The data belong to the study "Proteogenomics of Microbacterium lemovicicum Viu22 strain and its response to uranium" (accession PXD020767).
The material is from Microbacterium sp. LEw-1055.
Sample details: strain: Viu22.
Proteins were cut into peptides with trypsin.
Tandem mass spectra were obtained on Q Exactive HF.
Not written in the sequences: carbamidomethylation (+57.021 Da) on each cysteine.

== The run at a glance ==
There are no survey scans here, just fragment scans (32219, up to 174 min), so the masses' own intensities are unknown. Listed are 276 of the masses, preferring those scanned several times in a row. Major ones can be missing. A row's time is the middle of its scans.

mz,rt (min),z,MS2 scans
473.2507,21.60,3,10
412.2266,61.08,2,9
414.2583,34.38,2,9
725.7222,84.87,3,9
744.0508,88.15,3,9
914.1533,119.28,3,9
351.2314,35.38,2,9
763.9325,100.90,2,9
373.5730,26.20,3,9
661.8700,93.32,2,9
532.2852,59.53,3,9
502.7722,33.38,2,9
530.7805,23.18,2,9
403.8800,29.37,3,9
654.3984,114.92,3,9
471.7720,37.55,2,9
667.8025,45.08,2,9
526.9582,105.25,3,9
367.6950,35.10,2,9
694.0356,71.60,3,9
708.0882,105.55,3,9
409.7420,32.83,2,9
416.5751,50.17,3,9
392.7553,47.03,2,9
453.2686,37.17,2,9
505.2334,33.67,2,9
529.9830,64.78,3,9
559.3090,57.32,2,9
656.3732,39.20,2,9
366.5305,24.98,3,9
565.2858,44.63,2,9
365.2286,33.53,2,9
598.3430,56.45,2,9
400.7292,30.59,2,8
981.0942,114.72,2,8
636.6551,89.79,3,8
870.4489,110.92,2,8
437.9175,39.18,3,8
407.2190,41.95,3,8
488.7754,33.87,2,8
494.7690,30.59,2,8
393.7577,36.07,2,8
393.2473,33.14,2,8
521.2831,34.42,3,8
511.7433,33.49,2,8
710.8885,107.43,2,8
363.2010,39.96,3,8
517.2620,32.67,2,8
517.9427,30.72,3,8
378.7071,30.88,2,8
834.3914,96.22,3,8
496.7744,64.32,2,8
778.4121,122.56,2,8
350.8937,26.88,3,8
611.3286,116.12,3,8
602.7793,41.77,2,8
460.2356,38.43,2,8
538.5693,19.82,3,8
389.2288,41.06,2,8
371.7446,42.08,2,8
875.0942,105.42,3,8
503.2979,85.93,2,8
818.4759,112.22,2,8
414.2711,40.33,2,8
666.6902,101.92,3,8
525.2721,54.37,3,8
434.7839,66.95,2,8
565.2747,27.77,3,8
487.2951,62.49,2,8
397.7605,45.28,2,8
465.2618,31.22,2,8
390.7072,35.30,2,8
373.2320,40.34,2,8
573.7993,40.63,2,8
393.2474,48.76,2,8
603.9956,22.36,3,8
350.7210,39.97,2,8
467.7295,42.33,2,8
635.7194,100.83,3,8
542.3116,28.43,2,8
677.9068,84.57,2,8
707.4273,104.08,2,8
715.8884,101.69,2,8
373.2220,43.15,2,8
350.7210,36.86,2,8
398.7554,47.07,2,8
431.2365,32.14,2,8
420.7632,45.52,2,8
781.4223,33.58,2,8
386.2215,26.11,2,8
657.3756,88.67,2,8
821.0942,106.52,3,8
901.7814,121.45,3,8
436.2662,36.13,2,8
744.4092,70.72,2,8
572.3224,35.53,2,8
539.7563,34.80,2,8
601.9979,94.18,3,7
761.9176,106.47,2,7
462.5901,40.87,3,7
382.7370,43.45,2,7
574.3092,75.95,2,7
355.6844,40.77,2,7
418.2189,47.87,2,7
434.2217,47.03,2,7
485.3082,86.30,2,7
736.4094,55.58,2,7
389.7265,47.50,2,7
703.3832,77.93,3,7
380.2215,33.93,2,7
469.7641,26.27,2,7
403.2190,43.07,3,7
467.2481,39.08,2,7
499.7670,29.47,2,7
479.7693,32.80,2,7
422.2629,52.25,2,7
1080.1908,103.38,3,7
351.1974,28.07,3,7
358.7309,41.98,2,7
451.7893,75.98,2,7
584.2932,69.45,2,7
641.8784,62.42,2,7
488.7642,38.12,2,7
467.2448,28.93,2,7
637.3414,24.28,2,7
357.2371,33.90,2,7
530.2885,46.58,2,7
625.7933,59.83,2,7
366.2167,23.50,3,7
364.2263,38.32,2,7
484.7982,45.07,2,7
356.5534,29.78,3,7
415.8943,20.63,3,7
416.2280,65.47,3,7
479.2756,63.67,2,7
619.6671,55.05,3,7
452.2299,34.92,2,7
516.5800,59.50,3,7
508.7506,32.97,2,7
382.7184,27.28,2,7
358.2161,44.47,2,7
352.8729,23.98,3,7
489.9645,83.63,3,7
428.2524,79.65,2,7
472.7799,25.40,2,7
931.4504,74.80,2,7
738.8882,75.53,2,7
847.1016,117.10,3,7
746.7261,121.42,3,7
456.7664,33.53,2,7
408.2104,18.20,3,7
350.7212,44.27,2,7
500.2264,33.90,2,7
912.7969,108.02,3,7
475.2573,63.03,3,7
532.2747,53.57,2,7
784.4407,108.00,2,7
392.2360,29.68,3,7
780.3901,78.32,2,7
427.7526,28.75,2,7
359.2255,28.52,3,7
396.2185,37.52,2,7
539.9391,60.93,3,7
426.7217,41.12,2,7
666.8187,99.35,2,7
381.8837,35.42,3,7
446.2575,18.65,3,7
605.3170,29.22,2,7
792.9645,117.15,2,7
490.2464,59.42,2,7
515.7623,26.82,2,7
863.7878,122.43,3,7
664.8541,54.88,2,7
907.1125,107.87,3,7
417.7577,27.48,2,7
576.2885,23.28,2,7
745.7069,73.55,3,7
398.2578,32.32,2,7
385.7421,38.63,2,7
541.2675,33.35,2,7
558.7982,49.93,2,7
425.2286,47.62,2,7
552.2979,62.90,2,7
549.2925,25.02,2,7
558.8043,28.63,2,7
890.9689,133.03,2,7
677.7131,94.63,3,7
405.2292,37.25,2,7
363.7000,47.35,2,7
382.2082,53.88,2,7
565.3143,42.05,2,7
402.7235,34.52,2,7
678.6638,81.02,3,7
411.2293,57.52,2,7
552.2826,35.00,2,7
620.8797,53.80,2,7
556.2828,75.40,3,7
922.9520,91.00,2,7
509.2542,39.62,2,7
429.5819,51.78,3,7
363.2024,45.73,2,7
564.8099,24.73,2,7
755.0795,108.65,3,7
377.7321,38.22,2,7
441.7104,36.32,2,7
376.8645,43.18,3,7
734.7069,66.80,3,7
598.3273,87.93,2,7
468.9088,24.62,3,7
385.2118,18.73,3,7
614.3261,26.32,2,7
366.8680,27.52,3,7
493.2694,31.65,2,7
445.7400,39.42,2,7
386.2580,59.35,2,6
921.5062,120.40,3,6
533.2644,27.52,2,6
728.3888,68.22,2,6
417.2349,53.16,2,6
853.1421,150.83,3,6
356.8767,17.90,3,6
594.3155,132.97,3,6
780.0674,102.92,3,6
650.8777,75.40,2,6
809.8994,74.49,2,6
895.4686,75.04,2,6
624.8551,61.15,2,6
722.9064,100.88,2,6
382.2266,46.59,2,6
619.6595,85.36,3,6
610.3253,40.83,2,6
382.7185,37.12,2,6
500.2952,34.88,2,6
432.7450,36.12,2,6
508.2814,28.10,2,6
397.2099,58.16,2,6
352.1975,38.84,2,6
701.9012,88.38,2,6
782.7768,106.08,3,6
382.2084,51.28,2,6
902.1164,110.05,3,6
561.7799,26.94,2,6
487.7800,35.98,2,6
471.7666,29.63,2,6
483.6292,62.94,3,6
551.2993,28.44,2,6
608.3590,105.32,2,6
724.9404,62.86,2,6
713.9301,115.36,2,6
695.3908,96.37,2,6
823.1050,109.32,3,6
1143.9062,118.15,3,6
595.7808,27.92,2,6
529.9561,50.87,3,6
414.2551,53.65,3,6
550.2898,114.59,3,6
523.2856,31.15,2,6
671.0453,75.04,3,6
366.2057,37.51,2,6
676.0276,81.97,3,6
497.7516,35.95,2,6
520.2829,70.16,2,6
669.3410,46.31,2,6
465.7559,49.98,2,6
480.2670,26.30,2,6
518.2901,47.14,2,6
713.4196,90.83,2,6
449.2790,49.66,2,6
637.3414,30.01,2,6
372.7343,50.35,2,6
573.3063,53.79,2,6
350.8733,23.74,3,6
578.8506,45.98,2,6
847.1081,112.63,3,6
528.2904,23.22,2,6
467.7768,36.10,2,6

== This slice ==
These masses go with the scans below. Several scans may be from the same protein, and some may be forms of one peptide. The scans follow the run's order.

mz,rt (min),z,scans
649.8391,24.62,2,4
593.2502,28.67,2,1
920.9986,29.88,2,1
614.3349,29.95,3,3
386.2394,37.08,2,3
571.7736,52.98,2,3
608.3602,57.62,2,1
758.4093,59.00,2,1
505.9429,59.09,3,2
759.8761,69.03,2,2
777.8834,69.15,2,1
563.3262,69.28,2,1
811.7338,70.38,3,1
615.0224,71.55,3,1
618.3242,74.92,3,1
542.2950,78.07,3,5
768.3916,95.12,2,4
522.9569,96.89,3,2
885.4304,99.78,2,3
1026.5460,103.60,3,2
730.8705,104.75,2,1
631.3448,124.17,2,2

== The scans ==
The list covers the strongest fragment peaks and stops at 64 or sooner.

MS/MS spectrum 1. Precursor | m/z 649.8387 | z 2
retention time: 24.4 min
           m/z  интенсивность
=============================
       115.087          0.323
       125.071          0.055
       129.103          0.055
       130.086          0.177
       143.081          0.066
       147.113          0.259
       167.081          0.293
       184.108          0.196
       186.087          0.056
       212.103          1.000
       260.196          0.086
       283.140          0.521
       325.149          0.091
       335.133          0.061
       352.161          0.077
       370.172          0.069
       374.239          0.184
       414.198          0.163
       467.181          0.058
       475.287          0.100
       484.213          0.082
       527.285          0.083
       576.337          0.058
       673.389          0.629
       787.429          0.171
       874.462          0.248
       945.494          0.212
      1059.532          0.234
Fragment annotation:
m/z 147.11: y1
m/z 260.20: y2
m/z 374.24: y3
m/z 475.29: y4
m/z 576.34: y5
m/z 673.39: y6
m/z 787.43: y7
m/z 874.46: y8
m/z 945.49: y9
m/z 1059.53: y10
m/z 143.08: b2
m/z 129.10: y1-H2O
m/z 130.09: y1-NH3
m/z 125.07: b2-H2O
m/z 115.09: a2
m/z 184.11: internal PN-CO
m/z 186.09: internal NA
m/z 212.10: internal PN
m/z 283.14: internal APN
m/z 370.17: internal PNAS
m/z 414.20: internal NPTT
m/z 484.21: internal PNASN
m/z 527.29: internal PTTNI
Ranked matches:
1. AAPNASNPTTNIK (prob. 99%)

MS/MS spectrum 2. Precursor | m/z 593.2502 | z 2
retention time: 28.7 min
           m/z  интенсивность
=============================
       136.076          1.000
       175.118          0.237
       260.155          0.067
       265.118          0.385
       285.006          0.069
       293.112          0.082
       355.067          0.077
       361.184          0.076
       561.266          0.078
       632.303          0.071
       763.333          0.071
Fragment annotation:
m/z 175.12: y1
m/z 361.18: y3
m/z 561.27: y5
m/z 632.30: y6
m/z 763.33: y7
m/z 293.11: b2
m/z 265.12: a2
m/z 136.08: immonium Y
Ranked matches:
1. YEEMAAEADR isolated at M+1 (prob. 99%)

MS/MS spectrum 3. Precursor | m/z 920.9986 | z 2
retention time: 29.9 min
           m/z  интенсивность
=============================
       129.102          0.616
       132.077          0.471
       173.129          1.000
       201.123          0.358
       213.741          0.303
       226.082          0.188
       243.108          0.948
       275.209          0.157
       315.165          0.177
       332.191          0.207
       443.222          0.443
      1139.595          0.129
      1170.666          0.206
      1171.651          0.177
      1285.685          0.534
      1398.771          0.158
Fragment annotation:
m/z 275.21: y2
m/z 1170.67: y10
m/z 1285.69: y11
m/z 1398.77: y12
m/z 201.12: b2
m/z 315.17: b3
m/z 443.22: b4
m/z 129.10: y1-H2O
m/z 173.13: a2
m/z 243.11: internal NQ
Ranked matches:
1. SLNQIDAENNRPTLKK (prob. 90%)

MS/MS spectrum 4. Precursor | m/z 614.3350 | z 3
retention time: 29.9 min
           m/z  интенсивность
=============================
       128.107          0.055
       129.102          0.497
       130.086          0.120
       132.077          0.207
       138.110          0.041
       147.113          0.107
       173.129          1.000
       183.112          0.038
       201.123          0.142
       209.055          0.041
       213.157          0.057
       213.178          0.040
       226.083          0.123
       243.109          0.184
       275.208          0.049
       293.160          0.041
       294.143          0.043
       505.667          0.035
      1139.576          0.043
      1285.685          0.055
The same neutral mass as scan 3, in a different charge state and at about the same time. Recurring here: that scan's b2, y2 and y11.
Fragment annotation:
m/z 147.11: y1
m/z 275.21: y2
m/z 138.11: y2^2+
m/z 1285.69: y11
m/z 201.12: b2
m/z 129.10: y1-H2O
m/z 130.09: y1-NH3
m/z 183.11: b2-H2O
m/z 173.13: a2
m/z 243.11: internal NQ
Ranked matches:
1. SLNQIDAENNRPTLKK (prob. 90%)

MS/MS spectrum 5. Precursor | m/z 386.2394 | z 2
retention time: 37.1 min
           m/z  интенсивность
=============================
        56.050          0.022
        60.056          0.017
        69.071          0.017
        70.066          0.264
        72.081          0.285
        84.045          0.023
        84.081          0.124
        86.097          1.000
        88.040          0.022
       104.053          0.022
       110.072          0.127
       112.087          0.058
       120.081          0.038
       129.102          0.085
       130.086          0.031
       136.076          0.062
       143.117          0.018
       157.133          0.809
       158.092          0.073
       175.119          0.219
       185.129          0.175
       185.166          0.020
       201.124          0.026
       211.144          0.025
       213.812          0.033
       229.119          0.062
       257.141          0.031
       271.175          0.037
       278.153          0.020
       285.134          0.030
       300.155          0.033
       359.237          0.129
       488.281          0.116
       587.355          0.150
Fragment annotation:
m/z 175.12: y1
m/z 359.24: y3
m/z 488.28: y4
m/z 587.36: y5
m/z 185.13: b2
m/z 158.09: y1-NH3
m/z 271.18: y2-NH3
m/z 157.13: a2
m/z 201.12: internal VE-CO
m/z 229.12: internal VE
m/z 300.16: internal VEA
m/z 72.08: immonium V
m/z 84.05: immonium E-H2O
m/z 86.10: immonium L/I
m/z 112.09: immonium R-NH3
Ranked matches:
1. AIVEAIR (prob. 85%)
2. ALVEALR (prob. 10%)
Protein: Short chain dehydrogenase (MTE01_12660, A0A4Y3QJI8, Microbacterium testaceum)

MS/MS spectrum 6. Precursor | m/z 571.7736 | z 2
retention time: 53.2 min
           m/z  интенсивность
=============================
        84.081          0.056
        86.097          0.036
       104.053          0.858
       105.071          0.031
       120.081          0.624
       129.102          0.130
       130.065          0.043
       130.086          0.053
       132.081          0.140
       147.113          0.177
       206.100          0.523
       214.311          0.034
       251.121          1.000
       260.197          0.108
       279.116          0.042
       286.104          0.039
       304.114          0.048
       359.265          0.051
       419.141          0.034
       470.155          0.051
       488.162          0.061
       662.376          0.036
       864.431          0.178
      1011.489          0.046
Fragment annotation:
m/z 147.11: y1
m/z 260.20: y2
m/z 359.27: y3
m/z 662.38: y6
m/z 864.43: y8
m/z 1011.49: y9
m/z 279.12: b2
m/z 129.10: y1-H2O
m/z 130.09: y1-NH3
m/z 251.12: a2
m/z 286.10: internal SSE-H2O
m/z 304.11: internal SSE
m/z 419.14: internal DSSE
m/z 84.08: immonium K-NH3
m/z 86.10: immonium L/I
m/z 104.05: immonium M
m/z 120.08: immonium F
Ranked matches:
1. MFSDSSEVLK (prob. 99%)

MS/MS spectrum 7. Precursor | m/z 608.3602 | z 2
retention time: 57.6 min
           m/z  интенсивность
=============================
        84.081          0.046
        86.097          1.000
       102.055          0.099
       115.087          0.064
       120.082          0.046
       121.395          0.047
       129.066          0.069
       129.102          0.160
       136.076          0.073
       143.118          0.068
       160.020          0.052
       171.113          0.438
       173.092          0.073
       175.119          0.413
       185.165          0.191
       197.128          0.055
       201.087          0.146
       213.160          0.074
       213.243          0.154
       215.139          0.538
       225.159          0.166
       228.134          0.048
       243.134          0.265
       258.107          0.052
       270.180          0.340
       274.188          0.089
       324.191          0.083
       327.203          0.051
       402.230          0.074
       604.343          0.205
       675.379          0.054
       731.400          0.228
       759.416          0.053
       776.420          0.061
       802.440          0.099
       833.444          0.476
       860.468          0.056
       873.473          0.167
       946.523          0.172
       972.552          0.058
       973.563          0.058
Fragment annotation:
m/z 175.12: y1
m/z 604.34: y6
m/z 675.38: y7
m/z 776.42: y8
m/z 833.44: y9
m/z 946.52: y10
m/z 171.11: b2
m/z 270.18: b3
m/z 143.12: a2
m/z 129.07: internal AG
m/z 173.09: internal TA
m/z 185.17: internal VI-CO
m/z 197.13: internal TI-H2O
m/z 213.16: internal VI
m/z 215.14: internal TI
m/z 327.20: internal GVIG
m/z 86.10: immonium L/I
Ranked matches:
1. IGVIGTAGTIASR (prob. 90%)

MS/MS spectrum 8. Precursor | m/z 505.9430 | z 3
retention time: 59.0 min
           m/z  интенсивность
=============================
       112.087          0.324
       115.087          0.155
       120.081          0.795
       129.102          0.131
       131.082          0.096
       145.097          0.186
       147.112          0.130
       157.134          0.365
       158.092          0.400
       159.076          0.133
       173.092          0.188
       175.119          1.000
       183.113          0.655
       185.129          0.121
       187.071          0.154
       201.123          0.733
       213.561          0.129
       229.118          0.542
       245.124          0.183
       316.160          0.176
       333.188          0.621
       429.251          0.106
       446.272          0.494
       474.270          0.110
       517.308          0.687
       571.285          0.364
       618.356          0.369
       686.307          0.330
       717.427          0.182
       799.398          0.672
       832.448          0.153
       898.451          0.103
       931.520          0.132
Fragment annotation:
m/z 175.12: y1
m/z 333.19: y3
m/z 446.27: y4
m/z 517.31: y5
m/z 618.36: y6
m/z 717.43: y7
m/z 832.45: y8
m/z 931.52: y9
m/z 229.12: b2
m/z 799.40: b7
m/z 158.09: y1-NH3
m/z 245.12: y2-NH3
m/z 316.16: y3-NH3
m/z 201.12: a2
m/z 131.08: internal AS-CO
m/z 145.10: internal TA-CO
m/z 157.13: internal AL-CO
m/z 159.08: internal AS
m/z 173.09: internal TA
m/z 185.13: internal AL
m/z 187.07: internal DA
m/z 112.09: immonium R-NH3
Ranked matches:
1. LDAERVDVTALASR (prob. 99%)

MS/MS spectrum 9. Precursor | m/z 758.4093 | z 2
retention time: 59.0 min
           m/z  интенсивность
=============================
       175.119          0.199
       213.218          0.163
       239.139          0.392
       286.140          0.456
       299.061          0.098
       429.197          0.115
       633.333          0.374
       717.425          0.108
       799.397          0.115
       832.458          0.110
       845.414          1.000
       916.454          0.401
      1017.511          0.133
Same neutral mass as scan 8, in a different charge state and at about the same time. The peaks in common include scan 8's b7, y1, y7 and y8.
Fragment annotation:
m/z 175.12: y1
m/z 717.43: y7
m/z 832.46: y8
m/z 429.20: b4
m/z 799.40: b7
Ranked matches:
1. LDAERVDVTALASR (prob. 90%)

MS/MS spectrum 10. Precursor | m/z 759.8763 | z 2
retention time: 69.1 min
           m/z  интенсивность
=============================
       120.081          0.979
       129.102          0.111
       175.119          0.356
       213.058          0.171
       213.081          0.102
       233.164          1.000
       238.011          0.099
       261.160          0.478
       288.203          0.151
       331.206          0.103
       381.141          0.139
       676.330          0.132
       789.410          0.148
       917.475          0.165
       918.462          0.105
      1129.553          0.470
Fragment annotation:
m/z 175.12: y1
m/z 331.21: y3
m/z 676.33: y6
m/z 789.41: y7
m/z 917.48: y9
m/z 1129.55: y11
m/z 261.16: b2
m/z 233.16: a2
m/z 120.08: immonium F
Ranked matches:
1. FLEPDGALSEEGVR (prob. 99%)

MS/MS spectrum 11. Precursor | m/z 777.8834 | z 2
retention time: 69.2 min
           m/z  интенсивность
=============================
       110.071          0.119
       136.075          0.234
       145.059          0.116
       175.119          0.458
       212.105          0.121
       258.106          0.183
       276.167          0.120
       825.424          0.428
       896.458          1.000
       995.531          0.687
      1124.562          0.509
Fragment annotation:
m/z 175.12: y1
m/z 825.42: y7
m/z 896.46: y8
m/z 995.53: y9
m/z 1124.56: y10
m/z 145.06: b2
m/z 258.11: internal QE
Ranked matches:
1. GSGTQEVATTMAFVR (prob. 90%)

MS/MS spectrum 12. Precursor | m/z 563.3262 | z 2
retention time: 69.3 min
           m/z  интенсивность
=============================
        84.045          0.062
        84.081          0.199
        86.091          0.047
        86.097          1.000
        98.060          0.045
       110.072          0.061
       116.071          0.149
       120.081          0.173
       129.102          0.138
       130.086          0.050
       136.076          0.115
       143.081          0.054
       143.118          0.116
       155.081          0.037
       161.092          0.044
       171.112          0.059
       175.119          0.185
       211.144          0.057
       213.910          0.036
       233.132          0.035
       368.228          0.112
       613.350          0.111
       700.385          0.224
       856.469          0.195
Fragment annotation:
m/z 175.12: y1
m/z 613.35: y5
m/z 700.39: y6
m/z 856.47: y8
m/z 368.23: y3-NH3
m/z 129.10: a2
m/z 143.12: internal GI-CO
m/z 171.11: internal GI
m/z 211.14: internal PL
m/z 86.10: immonium L/I
Ranked matches:
1. VGIGVSPMPLR (prob. 90%)

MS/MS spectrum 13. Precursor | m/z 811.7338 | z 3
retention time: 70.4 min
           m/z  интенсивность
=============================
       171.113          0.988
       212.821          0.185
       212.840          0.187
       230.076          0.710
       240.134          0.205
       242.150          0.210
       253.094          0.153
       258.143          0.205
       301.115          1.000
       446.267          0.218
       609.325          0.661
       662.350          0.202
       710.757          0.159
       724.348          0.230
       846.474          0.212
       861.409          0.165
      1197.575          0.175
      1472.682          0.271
Fragment annotation:
m/z 609.33: y5
m/z 724.35: y6
m/z 861.41: y7
m/z 171.11: b2
m/z 258.14: y2-H2O
m/z 230.08: internal ND
m/z 242.15: internal LQ
m/z 253.09: internal HD
m/z 301.12: internal AND
Ranked matches:
1. VANDALQLHGGYGYLHDYGIEK (prob. 60%)

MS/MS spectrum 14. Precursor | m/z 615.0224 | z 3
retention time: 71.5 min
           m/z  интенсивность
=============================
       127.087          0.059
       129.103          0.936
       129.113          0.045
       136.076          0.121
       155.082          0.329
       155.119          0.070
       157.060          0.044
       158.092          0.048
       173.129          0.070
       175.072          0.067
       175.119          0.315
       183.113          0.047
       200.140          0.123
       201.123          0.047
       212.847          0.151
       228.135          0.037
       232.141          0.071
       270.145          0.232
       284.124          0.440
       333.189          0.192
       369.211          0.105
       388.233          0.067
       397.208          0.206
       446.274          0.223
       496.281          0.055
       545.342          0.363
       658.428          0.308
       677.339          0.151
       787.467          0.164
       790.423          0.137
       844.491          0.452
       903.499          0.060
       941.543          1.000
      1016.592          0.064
Fragment annotation:
m/z 175.12: y1
m/z 677.34: y5
m/z 790.42: y6
m/z 903.50: y7
m/z 1016.59: y8
m/z 200.14: b2
m/z 158.09: y1-NH3
m/z 183.11: b2-NH3
m/z 127.09: b3-H2O^2+
m/z 129.11: immonium R
m/z 136.08: immonium Y
Ranked matches:
1. AKAETGLGVLLITHYTR (prob. 90%)
Probably mixed in: SSLPGEIVLTGR/2 at m/z 614.85, with b2 175.07, y2 232.14, y3 333.19, y4 446.27, y5 545.34, y6 658.43, y7 787.47, y8 844.49, y9 941.54

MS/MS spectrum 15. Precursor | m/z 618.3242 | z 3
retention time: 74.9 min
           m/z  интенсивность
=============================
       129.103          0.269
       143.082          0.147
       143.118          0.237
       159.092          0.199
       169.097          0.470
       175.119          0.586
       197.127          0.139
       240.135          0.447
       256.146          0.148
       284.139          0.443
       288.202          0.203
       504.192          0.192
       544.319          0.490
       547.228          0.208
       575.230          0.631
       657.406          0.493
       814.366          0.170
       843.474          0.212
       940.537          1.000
Fragment annotation:
m/z 175.12: y1
m/z 544.32: y6
m/z 657.41: y7
m/z 843.47: y8
m/z 940.54: y9
m/z 504.19: b5
m/z 575.23: b6
m/z 814.37: b9
m/z 143.08: internal AA
m/z 169.10: internal AP
m/z 197.13: internal VP
m/z 240.14: internal APA
m/z 256.15: internal PW-CO
m/z 284.14: internal PW
m/z 159.09: immonium W
Ranked matches:
1. HDGGHAPAAVPWLGALGAR (prob. 90%)

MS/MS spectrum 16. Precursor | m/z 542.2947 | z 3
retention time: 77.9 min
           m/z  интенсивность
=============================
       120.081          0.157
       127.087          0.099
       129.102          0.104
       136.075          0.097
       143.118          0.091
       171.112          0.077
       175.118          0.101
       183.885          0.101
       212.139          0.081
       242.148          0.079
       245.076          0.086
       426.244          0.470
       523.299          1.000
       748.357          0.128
Fragment annotation:
m/z 175.12: y1
m/z 426.24: y4
m/z 523.30: y5
m/z 748.36: b6
m/z 242.15: internal IQ
m/z 245.08: internal DE
m/z 120.08: immonium F
Ranked matches:
1. KLDFDEIQIPPGPR (prob. 90%)

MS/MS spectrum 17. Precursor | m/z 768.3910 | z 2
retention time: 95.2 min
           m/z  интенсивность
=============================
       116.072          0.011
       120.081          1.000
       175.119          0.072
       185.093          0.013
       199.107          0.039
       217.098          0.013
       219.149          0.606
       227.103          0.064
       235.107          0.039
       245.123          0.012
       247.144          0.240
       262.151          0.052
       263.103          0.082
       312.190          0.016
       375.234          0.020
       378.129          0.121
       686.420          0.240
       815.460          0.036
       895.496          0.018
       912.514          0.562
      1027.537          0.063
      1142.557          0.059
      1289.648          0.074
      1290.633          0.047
Fragment annotation:
m/z 175.12: y1
m/z 262.15: y2
m/z 375.23: y3
m/z 686.42: y6
m/z 815.46: y7
m/z 912.51: y8
m/z 1027.54: y9
m/z 1142.56: y10
m/z 1289.65: y11
m/z 247.14: b2
m/z 245.12: y2-NH3
m/z 895.50: y8-NH3
m/z 219.15: a2
m/z 199.11: internal PT
m/z 227.10: internal PE
m/z 235.11: internal FD-CO
m/z 263.10: internal FD
m/z 312.19: internal PTL
m/z 378.13: internal FDD
m/z 120.08: immonium F
Ranked matches:
1. FVFDDPEPTLLSR (prob. 99%)

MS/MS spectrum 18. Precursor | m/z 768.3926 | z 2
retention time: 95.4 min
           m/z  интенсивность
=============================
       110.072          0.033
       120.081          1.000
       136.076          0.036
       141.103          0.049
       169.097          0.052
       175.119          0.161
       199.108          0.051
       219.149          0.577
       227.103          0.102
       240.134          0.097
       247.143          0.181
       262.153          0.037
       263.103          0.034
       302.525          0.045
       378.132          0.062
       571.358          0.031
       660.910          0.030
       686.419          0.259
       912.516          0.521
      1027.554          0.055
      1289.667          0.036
The same precursor as scan 17 and at about the same time. Recurring here: that scan's b2, y1, y2, y6, y8 and y9.
Fragment annotation:
m/z 175.12: y1
m/z 262.15: y2
m/z 686.42: y6
m/z 912.52: y8
m/z 1027.55: y9
m/z 247.14: b2
m/z 571.36: y5-H2O
m/z 219.15: a2
m/z 199.11: internal PT
m/z 227.10: internal PE
m/z 263.10: internal FD
m/z 378.13: internal FDD
m/z 120.08: immonium F
Ranked matches:
1. FVFDDPEPTLLSR (prob. 99%)

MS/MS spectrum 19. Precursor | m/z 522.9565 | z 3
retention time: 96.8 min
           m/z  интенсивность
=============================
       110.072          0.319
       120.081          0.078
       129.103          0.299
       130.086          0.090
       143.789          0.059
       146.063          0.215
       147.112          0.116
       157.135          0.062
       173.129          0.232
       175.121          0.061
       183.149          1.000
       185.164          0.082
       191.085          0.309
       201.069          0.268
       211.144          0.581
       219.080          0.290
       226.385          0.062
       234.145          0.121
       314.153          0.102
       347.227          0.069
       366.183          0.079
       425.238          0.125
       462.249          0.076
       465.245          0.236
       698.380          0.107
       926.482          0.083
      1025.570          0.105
Fragment annotation:
m/z 147.11: y1
m/z 234.15: y2
m/z 347.23: y3
m/z 462.25: y4
m/z 698.38: y6
m/z 926.48: y8
m/z 1025.57: y9
m/z 219.08: b2
m/z 129.10: y1-H2O
m/z 130.09: y1-NH3
m/z 201.07: b2-H2O
m/z 314.15: b3-H2O
m/z 191.09: a2
m/z 425.24: internal PLVD
m/z 465.25: internal VDLH
m/z 110.07: immonium H
Ranked matches:
1. MSLPLVDLHVDLSK (prob. 99%)

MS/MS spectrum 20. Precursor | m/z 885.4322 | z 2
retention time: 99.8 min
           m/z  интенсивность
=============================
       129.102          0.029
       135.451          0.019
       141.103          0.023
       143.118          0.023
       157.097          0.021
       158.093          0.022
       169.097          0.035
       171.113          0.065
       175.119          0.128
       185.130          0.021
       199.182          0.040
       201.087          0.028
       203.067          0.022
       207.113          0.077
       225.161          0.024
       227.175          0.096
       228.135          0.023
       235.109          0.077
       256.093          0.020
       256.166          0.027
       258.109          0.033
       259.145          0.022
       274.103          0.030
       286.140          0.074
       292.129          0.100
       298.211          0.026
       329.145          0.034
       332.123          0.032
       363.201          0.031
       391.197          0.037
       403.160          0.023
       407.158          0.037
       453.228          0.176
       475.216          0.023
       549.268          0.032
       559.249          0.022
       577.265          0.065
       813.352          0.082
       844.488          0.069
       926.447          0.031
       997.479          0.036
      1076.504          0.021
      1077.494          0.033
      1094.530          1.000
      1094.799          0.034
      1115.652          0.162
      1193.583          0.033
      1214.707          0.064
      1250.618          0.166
Fragment annotation:
m/z 175.12: y1
m/z 453.23: y3
m/z 813.35: y7
m/z 926.45: y8
m/z 997.48: y9
m/z 1094.53: y10
m/z 1250.62: y12
m/z 171.11: b2
m/z 286.14: b3
m/z 577.27: b6
m/z 158.09: y1-NH3
m/z 1077.49: y10-NH3
m/z 559.25: b6-H2O
m/z 143.12: a2
m/z 549.27: a6
m/z 129.10: internal GV-CO
m/z 141.10: internal PA-CO
m/z 157.10: internal GV
m/z 169.10: internal PA
m/z 185.13: internal AI
m/z 203.07: internal DS
m/z 207.11: internal SF-CO
m/z 235.11: internal SF
m/z 256.09: internal ADS-H2O
m/z 274.10: internal ADS
m/z 292.13: internal SFG
m/z 391.20: internal SFGV
m/z 407.16: internal DSFG
Ranked matches:
1. VADSFGVPAISTGDMFR (prob. 99%)

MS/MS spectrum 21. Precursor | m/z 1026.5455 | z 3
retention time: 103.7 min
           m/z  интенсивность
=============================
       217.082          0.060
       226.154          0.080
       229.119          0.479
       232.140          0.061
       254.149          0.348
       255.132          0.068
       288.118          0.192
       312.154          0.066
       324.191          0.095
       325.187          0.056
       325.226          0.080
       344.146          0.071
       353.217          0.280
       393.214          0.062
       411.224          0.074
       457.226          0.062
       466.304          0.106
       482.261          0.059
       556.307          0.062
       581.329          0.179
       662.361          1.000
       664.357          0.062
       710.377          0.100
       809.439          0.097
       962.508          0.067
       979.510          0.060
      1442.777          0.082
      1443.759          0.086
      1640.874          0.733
Fragment annotation:
m/z 232.14: y2
m/z 662.36: y6
m/z 962.51: y9
m/z 1442.78: y14
m/z 1640.87: y16
m/z 229.12: b2
m/z 664.36: y13-H2O^2+
m/z 324.19: b3-H2O
m/z 411.22: b4-H2O
m/z 217.08: internal SE
m/z 254.15: internal PGV
m/z 288.12: internal SEA
m/z 325.19: internal APGV
m/z 344.15: internal DEV
m/z 353.22: internal PGVV
m/z 457.23: internal VLDE
m/z 466.30: internal PGVVL
m/z 581.33: internal PGVVLD
Ranked matches:
1. EVLSEAPGVVLDEVPTPLQAAGKDPSFVGR (prob. 60%)

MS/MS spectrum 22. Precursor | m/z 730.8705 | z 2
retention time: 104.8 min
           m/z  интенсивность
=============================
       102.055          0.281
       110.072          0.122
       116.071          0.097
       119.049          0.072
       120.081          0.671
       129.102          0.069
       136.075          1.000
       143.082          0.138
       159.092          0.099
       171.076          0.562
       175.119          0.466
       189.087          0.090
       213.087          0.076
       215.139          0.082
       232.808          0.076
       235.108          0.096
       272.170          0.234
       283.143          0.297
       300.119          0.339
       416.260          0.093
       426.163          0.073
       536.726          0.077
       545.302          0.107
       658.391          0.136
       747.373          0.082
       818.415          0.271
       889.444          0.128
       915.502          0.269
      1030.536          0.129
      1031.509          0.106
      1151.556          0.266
Fragment annotation:
m/z 175.12: y1
m/z 416.26: y3
m/z 545.30: y4
m/z 658.39: y5
m/z 915.50: y7
m/z 1030.54: y8
m/z 189.09: b2
m/z 171.08: b2-H2O
m/z 300.12: b3-H2O
m/z 102.06: immonium E
m/z 159.09: immonium W
Ranked matches:
1. STELDWALEQLR (prob. 99%)

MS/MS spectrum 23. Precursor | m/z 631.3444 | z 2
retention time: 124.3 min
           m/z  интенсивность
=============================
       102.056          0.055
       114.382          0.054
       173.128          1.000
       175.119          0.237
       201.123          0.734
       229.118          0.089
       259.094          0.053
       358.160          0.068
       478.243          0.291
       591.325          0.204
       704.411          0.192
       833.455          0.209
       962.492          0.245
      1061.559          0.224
Fragment annotation:
m/z 175.12: y1
m/z 478.24: y4
m/z 591.33: y5
m/z 704.41: y6
m/z 833.46: y7
m/z 962.49: y8
m/z 1061.56: y9
m/z 201.12: b2
m/z 173.13: a2
m/z 229.12: internal VE
m/z 259.09: internal EE
m/z 358.16: internal VEE
m/z 102.06: immonium E
Ranked matches:
1. SLVEELLAMTR (prob. 99%)

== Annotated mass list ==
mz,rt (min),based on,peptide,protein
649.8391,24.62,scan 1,AAPNASNPTTNIK,-
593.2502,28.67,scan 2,YEEMAAEADR isolated at M+1,-
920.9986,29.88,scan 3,SLNQIDAENNRPTLKK,-
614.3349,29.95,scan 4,SLNQIDAENNRPTLKK,-
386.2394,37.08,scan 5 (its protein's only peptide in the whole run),AIVEAIR,Short chain dehydrogenase (A0A4Y3QJI8) (rests on one peptide)
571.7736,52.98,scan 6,MFSDSSEVLK,-
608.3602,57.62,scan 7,IGVIGTAGTIASR,-
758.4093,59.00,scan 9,LDAERVDVTALASR,-
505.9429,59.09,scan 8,LDAERVDVTALASR,-
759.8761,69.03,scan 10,FLEPDGALSEEGVR,-
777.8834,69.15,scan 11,GSGTQEVATTMAFVR,-
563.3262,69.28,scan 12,VGIGVSPMPLR,-
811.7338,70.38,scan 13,VANDALQLHGGYGYLHDYGIEK (uncertain),-
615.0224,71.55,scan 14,AKAETGLGVLLITHYTR,-
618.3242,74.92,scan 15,HDGGHAPAAVPWLGALGAR,-
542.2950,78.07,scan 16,KLDFDEIQIPPGPR,-
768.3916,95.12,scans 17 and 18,FVFDDPEPTLLSR,-
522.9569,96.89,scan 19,MSLPLVDLHVDLSK,-
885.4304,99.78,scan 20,VADSFGVPAISTGDMFR,-
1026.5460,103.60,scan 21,EVLSEAPGVVLDEVPTPLQAAGKDPSFVGR (uncertain),-
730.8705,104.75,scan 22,STELDWALEQLR,-
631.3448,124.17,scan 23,SLVEELLAMTR,-